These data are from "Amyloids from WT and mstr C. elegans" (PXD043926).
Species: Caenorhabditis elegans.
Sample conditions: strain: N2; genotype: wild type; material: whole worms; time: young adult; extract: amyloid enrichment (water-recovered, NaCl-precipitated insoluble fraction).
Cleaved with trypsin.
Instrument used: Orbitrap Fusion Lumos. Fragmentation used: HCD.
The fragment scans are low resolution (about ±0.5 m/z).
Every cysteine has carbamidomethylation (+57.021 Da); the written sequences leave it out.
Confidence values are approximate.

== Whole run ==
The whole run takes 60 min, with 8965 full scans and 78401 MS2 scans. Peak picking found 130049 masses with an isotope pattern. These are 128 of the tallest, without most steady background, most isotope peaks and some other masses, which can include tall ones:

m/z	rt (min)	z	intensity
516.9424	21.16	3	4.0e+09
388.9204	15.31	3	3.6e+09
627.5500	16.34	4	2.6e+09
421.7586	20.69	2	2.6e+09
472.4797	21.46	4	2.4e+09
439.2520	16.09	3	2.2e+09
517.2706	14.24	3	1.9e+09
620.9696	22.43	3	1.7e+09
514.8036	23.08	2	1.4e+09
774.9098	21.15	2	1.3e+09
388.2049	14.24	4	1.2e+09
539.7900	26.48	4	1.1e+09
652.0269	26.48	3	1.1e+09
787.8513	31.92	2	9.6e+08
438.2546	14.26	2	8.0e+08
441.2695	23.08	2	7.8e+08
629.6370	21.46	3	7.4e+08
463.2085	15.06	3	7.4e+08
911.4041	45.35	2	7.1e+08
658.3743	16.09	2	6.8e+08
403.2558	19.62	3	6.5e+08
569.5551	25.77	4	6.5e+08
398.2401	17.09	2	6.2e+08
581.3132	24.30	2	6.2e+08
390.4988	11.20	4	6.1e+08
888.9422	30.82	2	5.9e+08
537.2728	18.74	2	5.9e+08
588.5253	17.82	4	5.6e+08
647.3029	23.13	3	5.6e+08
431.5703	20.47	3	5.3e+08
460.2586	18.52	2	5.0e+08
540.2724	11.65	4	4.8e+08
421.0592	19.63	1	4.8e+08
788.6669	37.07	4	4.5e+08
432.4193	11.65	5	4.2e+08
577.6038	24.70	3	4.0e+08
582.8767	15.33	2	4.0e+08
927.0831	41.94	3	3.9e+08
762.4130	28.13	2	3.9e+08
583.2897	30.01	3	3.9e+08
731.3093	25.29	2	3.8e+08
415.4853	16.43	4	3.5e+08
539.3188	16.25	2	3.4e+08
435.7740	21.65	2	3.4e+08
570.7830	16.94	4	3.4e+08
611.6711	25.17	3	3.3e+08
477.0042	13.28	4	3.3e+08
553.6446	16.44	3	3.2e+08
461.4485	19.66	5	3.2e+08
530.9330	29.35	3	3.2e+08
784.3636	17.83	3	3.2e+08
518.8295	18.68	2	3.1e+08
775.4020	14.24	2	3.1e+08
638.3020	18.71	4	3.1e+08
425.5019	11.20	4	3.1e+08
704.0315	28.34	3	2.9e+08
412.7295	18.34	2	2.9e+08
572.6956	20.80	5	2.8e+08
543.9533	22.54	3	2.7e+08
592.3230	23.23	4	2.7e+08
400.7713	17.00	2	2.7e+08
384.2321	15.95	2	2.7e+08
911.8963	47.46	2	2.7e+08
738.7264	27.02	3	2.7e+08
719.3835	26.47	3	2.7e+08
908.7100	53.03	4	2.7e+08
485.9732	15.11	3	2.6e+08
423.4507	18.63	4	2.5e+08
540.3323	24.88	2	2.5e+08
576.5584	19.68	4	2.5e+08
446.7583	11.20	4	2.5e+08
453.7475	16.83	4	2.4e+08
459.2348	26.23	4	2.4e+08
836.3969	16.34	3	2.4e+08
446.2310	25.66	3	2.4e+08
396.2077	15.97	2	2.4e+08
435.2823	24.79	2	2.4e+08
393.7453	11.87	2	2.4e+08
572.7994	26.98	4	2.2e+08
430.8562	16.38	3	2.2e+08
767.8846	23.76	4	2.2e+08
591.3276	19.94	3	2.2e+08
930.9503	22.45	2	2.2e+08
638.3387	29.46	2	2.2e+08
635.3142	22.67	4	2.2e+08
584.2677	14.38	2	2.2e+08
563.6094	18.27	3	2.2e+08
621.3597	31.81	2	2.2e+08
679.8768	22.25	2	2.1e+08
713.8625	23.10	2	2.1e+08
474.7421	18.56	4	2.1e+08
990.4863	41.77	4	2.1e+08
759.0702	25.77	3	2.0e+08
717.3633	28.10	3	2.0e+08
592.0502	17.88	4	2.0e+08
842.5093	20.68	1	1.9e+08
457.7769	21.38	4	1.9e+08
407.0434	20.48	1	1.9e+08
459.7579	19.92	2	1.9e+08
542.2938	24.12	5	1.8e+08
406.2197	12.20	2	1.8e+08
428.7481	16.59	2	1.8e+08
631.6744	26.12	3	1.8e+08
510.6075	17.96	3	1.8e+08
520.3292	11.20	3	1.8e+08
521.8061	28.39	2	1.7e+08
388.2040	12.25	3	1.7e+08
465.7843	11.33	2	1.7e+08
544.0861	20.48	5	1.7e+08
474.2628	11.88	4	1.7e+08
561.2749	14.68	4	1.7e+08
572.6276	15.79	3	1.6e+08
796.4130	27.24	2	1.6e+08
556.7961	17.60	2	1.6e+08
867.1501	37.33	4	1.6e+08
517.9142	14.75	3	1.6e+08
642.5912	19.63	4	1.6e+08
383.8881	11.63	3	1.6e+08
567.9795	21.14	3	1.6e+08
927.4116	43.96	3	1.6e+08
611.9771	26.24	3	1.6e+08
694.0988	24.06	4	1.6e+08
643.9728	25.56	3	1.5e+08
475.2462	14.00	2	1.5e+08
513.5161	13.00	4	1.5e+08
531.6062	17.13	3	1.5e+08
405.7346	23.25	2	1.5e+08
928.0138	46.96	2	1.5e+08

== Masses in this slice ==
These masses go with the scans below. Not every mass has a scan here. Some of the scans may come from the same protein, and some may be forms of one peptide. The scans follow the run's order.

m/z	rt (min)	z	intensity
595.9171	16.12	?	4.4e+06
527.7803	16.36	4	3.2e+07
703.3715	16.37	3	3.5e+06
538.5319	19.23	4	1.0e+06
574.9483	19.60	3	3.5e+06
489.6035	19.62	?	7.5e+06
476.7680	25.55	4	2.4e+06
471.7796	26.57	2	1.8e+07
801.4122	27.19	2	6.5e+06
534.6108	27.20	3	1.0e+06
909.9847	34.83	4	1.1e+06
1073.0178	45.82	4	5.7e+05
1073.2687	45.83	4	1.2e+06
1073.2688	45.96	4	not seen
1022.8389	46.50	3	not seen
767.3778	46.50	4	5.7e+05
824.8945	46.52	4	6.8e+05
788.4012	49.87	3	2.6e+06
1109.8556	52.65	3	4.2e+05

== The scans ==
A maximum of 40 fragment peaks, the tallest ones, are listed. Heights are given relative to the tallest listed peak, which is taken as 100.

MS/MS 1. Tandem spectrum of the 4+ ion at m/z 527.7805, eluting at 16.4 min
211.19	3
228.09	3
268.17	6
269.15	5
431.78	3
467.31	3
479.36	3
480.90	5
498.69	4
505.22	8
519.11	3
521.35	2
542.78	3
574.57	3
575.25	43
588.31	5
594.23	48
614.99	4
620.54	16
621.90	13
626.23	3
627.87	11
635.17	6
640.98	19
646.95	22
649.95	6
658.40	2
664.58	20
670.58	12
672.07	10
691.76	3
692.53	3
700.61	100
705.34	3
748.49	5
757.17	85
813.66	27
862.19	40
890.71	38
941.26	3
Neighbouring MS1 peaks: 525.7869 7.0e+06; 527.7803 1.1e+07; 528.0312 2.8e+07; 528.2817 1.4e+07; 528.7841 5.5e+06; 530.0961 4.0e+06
Identified fragments:
- 705.34: y5
- 614.99: y9²⁺
- 672.07: y10²⁺ +N
- 700.61: y11²⁺ +G
- 757.17: y12²⁺ +L
- 813.66: y13²⁺ +I
- 862.19: y14²⁺ +P
- 575.25: y14³⁺
- 890.71: y15²⁺ +G
- 594.23: y15³⁺
- 941.26: y16²⁺ +T
- 627.87: y16³⁺
- 646.95: y17³⁺ +G
- 670.58: y18³⁺ +A
- 228.09: b3 +VAG
- 621.90: y16-H2O³⁺
- 664.58: y18-H2O³⁺
- 431.78: b10-H2O²⁺
Peptide call: VAGTGPILGNTRHEESWKR (near certain, 99%)

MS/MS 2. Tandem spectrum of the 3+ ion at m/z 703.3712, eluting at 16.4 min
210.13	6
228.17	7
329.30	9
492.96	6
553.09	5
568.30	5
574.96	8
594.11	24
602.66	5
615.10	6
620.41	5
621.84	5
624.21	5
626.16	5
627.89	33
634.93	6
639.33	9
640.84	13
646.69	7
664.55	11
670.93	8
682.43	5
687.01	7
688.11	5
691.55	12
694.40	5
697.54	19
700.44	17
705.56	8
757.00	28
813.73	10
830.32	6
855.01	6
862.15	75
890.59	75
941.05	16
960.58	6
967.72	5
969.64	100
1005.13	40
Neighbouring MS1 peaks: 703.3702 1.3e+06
Same neutral mass as scan 1, in a different charge state and at about the same time. Shared peaks include that scan's y11²⁺, y12²⁺, y13²⁺, y14²⁺, y15²⁺, y15³⁺, y16²⁺ and y16³⁺.
Identified fragments:
- 705.56: y5
- 615.10: y9²⁺
- 700.44: y11²⁺ +GN
- 757.00: y12²⁺ +L
- 813.73: y13²⁺ +I
- 862.15: y14²⁺ +P
- 890.59: y15²⁺ +G
- 594.11: y15³⁺
- 941.05: y16²⁺ +T
- 627.89: y16³⁺
- 969.64: y17²⁺ +G
- 1005.13: y18²⁺ +A
- 228.17: b3 +VAG
- 329.30: b4 +T
- 967.72: b18²⁺
- 960.58: y17-H2O²⁺
- 664.55: y18-H2O³⁺
- 210.13: b3-H2O
- 691.55: b8-H2O or y11-H2O²⁺
- 697.54: p-H2O³⁺
Peptide call: VAGTGPILGNTRHEESWKR (near certain, 99%)

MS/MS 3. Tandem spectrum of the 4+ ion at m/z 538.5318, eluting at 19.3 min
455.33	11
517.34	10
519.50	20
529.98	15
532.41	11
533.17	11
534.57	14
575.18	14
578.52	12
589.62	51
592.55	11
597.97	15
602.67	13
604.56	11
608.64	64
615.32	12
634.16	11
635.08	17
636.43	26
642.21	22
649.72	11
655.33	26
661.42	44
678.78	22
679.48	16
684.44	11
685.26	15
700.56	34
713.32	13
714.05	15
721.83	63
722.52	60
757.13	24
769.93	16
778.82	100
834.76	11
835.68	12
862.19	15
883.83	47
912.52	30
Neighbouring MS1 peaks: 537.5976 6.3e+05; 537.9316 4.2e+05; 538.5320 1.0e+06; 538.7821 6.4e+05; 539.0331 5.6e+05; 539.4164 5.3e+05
Relative to scan 1, the neutral mass is about 43.01 Da heavier. Shifted by that mass, divided by the ion's charge: scan 1's y9²⁺ to 636.43, y11²⁺ to 721.83, y12²⁺ to 778.82, y14²⁺ to 883.83, y14³⁺ to 589.62.
Identified fragments:
- 532.41: y3 +WK(+43.01)R
- 636.43: y9²⁺
- 721.83: y11²⁺ +GN
- 778.82: y12²⁺ +L
- 883.83: y14²⁺ +PI
- 589.62: y14³⁺
- 608.64: y15³⁺ +G
- 661.42: y17³⁺ +GT
Peptide call: VAGTGPILGNTRHEESWK(+43.01)R (likely, 80%)

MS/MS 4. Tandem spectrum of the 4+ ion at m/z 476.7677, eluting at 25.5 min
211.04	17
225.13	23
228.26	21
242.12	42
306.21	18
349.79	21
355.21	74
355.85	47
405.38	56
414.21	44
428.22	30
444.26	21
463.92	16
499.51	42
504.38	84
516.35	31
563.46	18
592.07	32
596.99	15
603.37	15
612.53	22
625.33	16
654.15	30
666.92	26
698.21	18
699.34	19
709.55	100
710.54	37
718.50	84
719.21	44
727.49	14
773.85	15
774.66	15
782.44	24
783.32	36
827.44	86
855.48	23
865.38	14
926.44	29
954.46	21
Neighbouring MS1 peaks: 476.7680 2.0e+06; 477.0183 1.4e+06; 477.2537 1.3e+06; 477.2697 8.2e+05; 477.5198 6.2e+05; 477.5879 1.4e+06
Identified fragments:
- 428.22: y4
- 499.51: y5 +A
- 612.53: y6 +L
- 709.55: y7 +P
- 625.33: y12²⁺
- 718.50: y13²⁺ +W
- 782.44: y14²⁺ +Q
- 242.12: b2 +LQ
- 710.54: y7+i
Peptide call: LQVQWIRN(+0.98)GVPLAHGSK (very likely, 85%)

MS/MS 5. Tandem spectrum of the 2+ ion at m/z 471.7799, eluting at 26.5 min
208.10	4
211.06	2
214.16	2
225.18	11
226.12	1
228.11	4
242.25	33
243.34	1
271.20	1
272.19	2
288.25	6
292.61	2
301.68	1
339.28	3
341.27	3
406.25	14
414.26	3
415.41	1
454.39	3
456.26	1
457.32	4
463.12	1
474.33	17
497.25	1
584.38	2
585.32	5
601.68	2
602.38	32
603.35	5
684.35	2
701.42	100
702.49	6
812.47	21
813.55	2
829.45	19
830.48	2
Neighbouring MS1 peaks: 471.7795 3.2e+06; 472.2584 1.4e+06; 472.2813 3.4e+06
Identified fragments:
- 288.25: y2 +IR
- 474.33: y3 +W
- 602.38: y4 +Q
- 701.42: y5 +V
- 829.45: y6 +Q
- 242.25: b2 +LQ
- 341.27: b3 +V
- 457.32: y3-NH3
- 584.38: y4-H2O
- 585.32: y4-NH3
- 684.35: y5-NH3
- 812.47: y6-NH3
- 225.18: b2-NH3
- 214.16: a2
- 603.35: y4+i
- 702.49: y5+i
- 813.55: y6-NH3+i
- 830.48: y6+i
Peptide call: LQVQWIR (near certain, 99%)

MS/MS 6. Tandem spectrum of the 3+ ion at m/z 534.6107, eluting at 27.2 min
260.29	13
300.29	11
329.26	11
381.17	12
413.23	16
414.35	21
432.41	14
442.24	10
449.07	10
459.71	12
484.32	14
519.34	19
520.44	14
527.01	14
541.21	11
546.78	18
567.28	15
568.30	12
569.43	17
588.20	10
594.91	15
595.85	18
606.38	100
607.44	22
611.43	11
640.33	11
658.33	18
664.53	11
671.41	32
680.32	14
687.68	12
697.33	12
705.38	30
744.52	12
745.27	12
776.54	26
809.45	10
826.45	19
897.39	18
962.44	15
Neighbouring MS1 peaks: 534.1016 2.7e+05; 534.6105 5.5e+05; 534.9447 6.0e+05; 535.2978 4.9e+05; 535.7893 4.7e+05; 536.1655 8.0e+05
Identified fragments:
- 260.29: y2 +LK
- 432.41: y4 +AT
- 519.34: y5 +S
- 606.38: y6 +S
- 705.38: y7 +V
- 776.54: y8 +A
- 962.44: y10 +GE
- 546.78: y11²⁺ +E
- 594.91: y12²⁺ +P
- 745.27: y14²⁺ +WN
- 300.29: b2 +IW
- 640.33: b5 +NPE
- 697.33: b6 +G
- 826.45: b7 +E
- 897.39: b8 +A
- 671.41: b13²⁺
- 680.32: b6-NH3
- 414.35: b3 or y4-H2O
- 607.44: y6+i
Peptide call: IWNPEGEAVSSATLK (near certain, 99%)

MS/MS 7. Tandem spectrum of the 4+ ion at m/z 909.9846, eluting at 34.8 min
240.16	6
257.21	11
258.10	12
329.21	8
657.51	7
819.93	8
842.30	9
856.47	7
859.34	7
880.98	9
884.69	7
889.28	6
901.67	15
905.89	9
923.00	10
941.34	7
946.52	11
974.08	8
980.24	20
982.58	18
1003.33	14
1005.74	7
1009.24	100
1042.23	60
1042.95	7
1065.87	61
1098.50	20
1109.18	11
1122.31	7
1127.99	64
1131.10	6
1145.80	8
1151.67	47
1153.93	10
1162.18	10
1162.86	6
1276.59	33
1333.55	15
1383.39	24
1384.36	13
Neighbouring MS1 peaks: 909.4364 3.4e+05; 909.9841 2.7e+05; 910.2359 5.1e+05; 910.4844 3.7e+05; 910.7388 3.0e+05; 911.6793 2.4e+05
Identified fragments:
- 941.34: y16²⁺
- 1005.74: y17²⁺ +E
- 1098.50: y19²⁺ +GK
- 1162.18: y20²⁺ +Q
- 1276.59: y22²⁺ +EV
- 1383.39: y24²⁺ +TI
- 946.52: y25³⁺ +A
- 980.24: y26³⁺ +T
- 1009.24: y27³⁺ +S
- 1065.87: y29³⁺ +AV
- 1127.99: y31³⁺ +GE
- 1151.67: y32³⁺ +A
- 257.21: b3 +NAA
- 240.16: b3-NH3
- 905.89: p-H2O⁴⁺
Peptide call: NAAGEAVSTATIEVQGKEVILQDSLQPQSLDRIR (very likely, 90%)

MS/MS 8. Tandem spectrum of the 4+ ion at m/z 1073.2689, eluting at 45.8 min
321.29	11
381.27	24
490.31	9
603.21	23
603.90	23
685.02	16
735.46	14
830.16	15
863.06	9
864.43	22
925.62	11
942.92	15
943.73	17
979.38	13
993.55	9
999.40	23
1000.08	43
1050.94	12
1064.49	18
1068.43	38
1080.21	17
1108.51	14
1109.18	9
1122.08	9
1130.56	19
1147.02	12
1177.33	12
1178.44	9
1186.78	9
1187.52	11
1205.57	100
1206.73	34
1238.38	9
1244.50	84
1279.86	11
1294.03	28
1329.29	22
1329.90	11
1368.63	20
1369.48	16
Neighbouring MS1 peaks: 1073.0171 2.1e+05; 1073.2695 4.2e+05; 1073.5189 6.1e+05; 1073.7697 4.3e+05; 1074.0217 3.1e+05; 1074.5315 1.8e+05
Identified fragments:
- 864.43: y7
- 979.38: y8 +D
- 490.31: y8²⁺
- 1108.51: y9 +E
- 1205.57: y10 +P
- 603.21: y10²⁺
- 1368.63: y11 +Y
- 685.02: y11²⁺
- 942.92: b18²⁺
- 999.40: b19²⁺ +I
- 1186.78: b22²⁺ +CTL
- 1244.50: b23²⁺ +D
- 1294.03: b24²⁺ +V
- 863.06: b24³⁺
- 1329.29: b25²⁺ +A
- 1187.52: y10-H2O
- 735.46: y6 or y12²⁺
- 1068.43: p-H2O⁴⁺
- 1206.73: y10+i
- 1369.48: y11+i
Peptide call: N(+0.98)GVPLAHGSKYAIQQDFGICTLDVAYTYPEDEGVYQLR via the M+1 peak (likely, 80%); else NGVPLAHGSKYAIQ(+0.98)QDFGICTLDVAYTYPEDEGVYQLR via the M+1 peak (long shot, 5%); else NGVPLAHGSKYAIQQ(+0.98)DFGICTLDVAYTYPEDEGVYQLR via the M+1 peak (long shot, 5%)

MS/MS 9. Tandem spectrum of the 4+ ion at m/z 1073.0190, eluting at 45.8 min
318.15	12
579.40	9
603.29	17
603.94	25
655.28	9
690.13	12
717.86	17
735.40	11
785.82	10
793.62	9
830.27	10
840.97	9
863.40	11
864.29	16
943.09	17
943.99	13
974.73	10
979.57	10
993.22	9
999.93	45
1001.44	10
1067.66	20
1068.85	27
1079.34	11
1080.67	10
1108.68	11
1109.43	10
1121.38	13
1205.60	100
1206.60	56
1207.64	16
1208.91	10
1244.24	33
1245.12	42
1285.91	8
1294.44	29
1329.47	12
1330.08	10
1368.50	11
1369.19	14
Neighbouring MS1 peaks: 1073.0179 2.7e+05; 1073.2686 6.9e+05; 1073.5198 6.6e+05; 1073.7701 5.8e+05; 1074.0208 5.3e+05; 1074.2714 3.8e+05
Identified fragments:
- 579.40: y4
- 735.40: y6 +GV
- 864.29: y7 +E
- 979.57: y8 +D
- 1205.60: y10 +PE
- 603.29: y10²⁺
- 1368.50: y11 +Y
- 690.13: b7
- 655.28: b13²⁺
- 840.97: b16²⁺ +QQD
- 943.09: b18²⁺ +FG
- 999.93: b19²⁺ +I
- 1079.34: b20²⁺ +C
- 1244.24: b23²⁺ +TLD
- 1329.47: b25²⁺ +VA
- 974.73: b27³⁺ +YT
- 1206.60: y10+i
Peptide call: N(+0.98)GVPLAHGSKYAIQQDFGICTLDVAYTYPEDEGVYQLR (likely, 65%)

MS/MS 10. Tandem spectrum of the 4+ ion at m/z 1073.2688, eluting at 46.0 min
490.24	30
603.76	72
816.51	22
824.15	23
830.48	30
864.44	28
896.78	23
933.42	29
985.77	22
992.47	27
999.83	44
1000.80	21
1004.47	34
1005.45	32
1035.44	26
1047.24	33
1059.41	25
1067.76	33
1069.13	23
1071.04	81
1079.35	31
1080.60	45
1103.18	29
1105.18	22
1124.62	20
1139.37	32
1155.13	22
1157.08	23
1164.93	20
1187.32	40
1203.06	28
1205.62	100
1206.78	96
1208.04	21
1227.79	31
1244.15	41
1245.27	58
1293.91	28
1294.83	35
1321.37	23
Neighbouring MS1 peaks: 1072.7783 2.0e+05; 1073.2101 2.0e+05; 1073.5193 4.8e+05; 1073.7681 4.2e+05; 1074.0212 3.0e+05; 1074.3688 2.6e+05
Identified fragments:
- 864.44: y7
- 490.24: y8²⁺ +D
- 1205.62: y10 +PE
- 1203.06: y20²⁺
- 999.83: b19²⁺
- 1079.35: b20²⁺ +C
- 1244.15: b23²⁺ +TLD
- 1293.91: b24²⁺ +V
- 816.51: b9-H2O
- 1206.78: y10+i
Peptide call: N(+0.98)GVPLAHGSKYAIQQDFGICTLDVAYTYPEDEGVYQLR via the M+1 peak (toss-up, 50%)

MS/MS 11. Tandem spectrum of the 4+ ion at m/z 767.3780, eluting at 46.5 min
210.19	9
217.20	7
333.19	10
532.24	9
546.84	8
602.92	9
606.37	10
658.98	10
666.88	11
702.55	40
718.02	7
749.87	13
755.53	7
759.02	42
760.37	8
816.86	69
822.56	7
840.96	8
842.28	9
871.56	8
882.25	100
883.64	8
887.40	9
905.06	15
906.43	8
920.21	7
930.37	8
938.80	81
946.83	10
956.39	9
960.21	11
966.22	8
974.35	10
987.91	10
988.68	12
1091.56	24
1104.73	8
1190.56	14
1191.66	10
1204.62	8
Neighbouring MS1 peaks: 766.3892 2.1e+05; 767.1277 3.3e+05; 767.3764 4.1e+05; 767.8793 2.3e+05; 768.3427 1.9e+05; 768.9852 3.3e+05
Identified fragments:
- 333.19: y2 +WK
- 606.37: y5 +SGE
- 974.35: y8 +PRD
- 1204.62: y10 +TE
- 602.92: y10²⁺
- 666.88: y11²⁺ +Q
- 702.55: y12²⁺ +A
- 759.02: y13²⁺ +I
- 816.86: y14²⁺ +D
- 882.25: y15²⁺ +M
- 938.80: y16²⁺ +I
- 987.91: y17²⁺ +V
- 658.98: y17³⁺
- 946.83: y24³⁺
- 1091.56: b9
- 1190.56: b10 +V
- 718.02: b12²⁺ +IM
- 956.39: y8-H2O
- 749.87: y13-H2O²⁺
- 210.19: b2-H2O
- 887.40: b8-H2O
- 1191.66: b10+i
Peptide call: VKMINDFGWVIMDIAQTEPRDSGEWK via the M+1 peak (near certain, 99%)

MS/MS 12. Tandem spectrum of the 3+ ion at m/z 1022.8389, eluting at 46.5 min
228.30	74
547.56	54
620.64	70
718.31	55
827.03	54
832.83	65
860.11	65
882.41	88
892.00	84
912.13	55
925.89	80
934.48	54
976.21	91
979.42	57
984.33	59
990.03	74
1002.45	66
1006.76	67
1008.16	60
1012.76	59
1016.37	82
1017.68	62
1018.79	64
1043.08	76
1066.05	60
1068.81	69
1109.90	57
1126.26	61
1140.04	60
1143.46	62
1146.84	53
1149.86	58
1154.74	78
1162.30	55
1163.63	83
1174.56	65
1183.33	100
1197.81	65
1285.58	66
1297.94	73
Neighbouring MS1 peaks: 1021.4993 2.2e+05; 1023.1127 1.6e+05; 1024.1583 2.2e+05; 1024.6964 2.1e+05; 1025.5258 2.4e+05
Identified fragments: no assignments
Peptide call: no reliable match

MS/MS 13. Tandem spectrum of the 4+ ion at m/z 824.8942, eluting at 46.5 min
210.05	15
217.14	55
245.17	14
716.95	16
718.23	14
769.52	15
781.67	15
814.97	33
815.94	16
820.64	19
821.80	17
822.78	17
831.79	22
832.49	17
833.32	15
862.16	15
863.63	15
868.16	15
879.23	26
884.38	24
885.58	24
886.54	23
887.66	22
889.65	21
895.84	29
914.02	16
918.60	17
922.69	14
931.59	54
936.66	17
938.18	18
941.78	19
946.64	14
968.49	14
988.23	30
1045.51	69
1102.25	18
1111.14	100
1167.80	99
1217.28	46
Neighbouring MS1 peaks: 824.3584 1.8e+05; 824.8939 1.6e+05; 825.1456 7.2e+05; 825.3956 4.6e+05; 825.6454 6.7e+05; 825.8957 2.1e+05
Identified fragments:
- 716.95: y12²⁺
- 781.67: y13²⁺ +E
- 831.79: y14²⁺ +T
- 895.84: y15²⁺ +Q
- 931.59: y16²⁺ +A
- 988.23: y17²⁺ +I
- 1045.51: y18²⁺ +D
- 1111.14: y19²⁺ +M
- 1167.80: y20²⁺ +I
- 1217.28: y21²⁺ +V
- 245.17: b2 +MI
- 922.69: y16-H2O²⁺
- 1102.25: y19-H2O²⁺
- 217.14: a2
- 820.64: p-H2O⁴⁺
Peptide call: MINDFGWVIMDIAQTEPRDSGEWKCVAK (very likely, 90%)

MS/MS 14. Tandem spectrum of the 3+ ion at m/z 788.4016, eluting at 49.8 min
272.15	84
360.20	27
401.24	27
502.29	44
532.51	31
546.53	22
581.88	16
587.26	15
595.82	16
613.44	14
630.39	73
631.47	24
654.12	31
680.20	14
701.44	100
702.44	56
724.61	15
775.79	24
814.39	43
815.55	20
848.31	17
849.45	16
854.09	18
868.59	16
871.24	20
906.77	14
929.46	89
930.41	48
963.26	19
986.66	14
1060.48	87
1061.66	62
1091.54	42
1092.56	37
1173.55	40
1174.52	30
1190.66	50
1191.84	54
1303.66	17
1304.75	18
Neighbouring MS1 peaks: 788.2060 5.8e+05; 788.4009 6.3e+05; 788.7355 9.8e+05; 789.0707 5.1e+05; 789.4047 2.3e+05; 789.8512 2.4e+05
Identified fragments:
- 272.15: y2 +PR
- 401.24: y3 +E
- 502.29: y4 +T
- 630.39: y5 +Q
- 814.39: y7 +IA
- 929.46: y8 +D
- 1060.48: y9 +M
- 1173.55: y10 +I
- 848.31: b7
- 1091.54: b9 +GW
- 546.53: b9²⁺
- 1190.66: b10 +V
- 595.82: b10²⁺
- 1303.66: b11 +I
- 775.79: b13²⁺ +MD
- 701.44: y6 or b6
- 631.47: y5+i
- 815.55: y7+i
- 930.41: y8+i
- 1061.66: y9+i
- 1092.56: b9+i
- 1174.52: y10+i
Peptide call: VKMINDFGWVIMDIAQTEPR (near certain, 99%)

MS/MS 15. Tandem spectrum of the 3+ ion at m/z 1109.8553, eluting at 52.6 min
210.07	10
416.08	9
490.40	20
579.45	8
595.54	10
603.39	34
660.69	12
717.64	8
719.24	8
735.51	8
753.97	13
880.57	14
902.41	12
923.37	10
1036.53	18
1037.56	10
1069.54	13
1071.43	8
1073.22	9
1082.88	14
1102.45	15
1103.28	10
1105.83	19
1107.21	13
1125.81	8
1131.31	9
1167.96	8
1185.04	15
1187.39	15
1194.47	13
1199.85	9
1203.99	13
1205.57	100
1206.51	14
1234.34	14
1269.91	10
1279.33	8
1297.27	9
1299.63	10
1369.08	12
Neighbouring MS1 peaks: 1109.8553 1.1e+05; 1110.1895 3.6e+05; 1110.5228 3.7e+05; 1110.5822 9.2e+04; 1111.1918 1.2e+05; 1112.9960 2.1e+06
Identified fragments:
- 416.08: y3 +QLR
- 579.45: y4 +Y
- 735.51: y6 +GV
- 490.40: y8²⁺ +DE
- 1205.57: y10 +PE
- 603.39: y10²⁺
- 902.41: y15²⁺
- 719.24: b6
- 923.37: b8 +FG
- 1036.53: b9 +I
- 1297.27: b22²⁺
- 1037.56: b9+i
- 1206.51: y10+i
Peptide call: YAIQQDFGICTLDVAYTYPEDEGVYQLR (very likely, 90%)

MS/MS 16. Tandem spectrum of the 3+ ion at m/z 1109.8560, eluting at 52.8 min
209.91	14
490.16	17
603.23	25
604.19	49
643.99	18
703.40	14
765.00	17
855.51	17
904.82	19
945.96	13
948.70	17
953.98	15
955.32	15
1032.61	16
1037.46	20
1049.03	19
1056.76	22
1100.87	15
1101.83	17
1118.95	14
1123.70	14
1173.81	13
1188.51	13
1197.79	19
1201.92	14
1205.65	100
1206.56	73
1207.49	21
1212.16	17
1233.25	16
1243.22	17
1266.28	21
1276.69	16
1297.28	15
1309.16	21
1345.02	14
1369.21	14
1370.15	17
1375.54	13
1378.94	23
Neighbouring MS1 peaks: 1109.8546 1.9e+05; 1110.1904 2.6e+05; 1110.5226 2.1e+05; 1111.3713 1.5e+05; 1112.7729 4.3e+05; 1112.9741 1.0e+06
The same precursor as scan 15 and at about the same time. The peaks in common include scan 15's b22²⁺, y8²⁺, y10 and y10²⁺.
Identified fragments:
- 490.16: y8²⁺
- 1205.65: y10 +PE
- 603.23: y10²⁺
- 604.19: b5
- 1297.28: b22²⁺
- 1375.54: b24²⁺ +GV
- 1188.51: y10-NH3
- 1206.56: y10+i
Peptide call: YAIQQDFGICTLDVAYTYPEDEGVYQLR (toss-up, 60%)

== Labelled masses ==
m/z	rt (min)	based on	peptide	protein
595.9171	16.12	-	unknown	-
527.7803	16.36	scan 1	VAGTGPILGNTRHEESWKR	ketn-1
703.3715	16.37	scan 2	VAGTGPILGNTRHEESWKR	ketn-1
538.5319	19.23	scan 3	VAGTGPILGNTRHEESWK(+43.01)R (uncertain)	ketn-1, if the peptide is right
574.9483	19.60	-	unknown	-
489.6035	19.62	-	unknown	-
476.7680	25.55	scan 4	LQVQWIRN(+0.98)GVPLAHGSK	ketn-1
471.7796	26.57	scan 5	LQVQWIR	ketn-1
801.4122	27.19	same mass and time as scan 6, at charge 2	IWNPEGEAVSSATLK	ketn-1
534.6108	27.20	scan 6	IWNPEGEAVSSATLK	ketn-1
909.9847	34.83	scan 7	NAAGEAVSTATIEVQGKEVILQDSLQPQSLDRIR	ketn-1
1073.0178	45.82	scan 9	N(+0.98)GVPLAHGSKYAIQQDFGICTLDVAYTYPEDEGVYQLR (uncertain)	ketn-1, if the peptide is right
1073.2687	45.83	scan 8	N(+0.98)GVPLAHGSKYAIQQDFGICTLDVAYTYPEDEGVYQLR via the M+1 peak (uncertain)	ketn-1
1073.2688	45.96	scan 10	N(+0.98)GVPLAHGSKYAIQQDFGICTLDVAYTYPEDEGVYQLR via the M+1 peak (uncertain)	ketn-1, if the peptide is right
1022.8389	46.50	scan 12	unknown	-
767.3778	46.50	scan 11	VKMINDFGWVIMDIAQTEPRDSGEWK via the M+1 peak	ketn-1
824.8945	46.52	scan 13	MINDFGWVIMDIAQTEPRDSGEWKCVAK	ketn-1
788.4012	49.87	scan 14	VKMINDFGWVIMDIAQTEPR	ketn-1
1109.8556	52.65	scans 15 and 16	YAIQQDFGICTLDVAYTYPEDEGVYQLR	ketn-1

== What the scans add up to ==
- Scans 1, 2, 4, 5, 6, 7, 8, 11, 13, 14 and 15: 10 peptides of Kettin homolog (ketn-1, V6CLP5). These scans cover residues 3011-3029, 3082-3141 and 3231-3294 of its 4963 residues. Scans 3, 9, 10 and 16 may belong here too.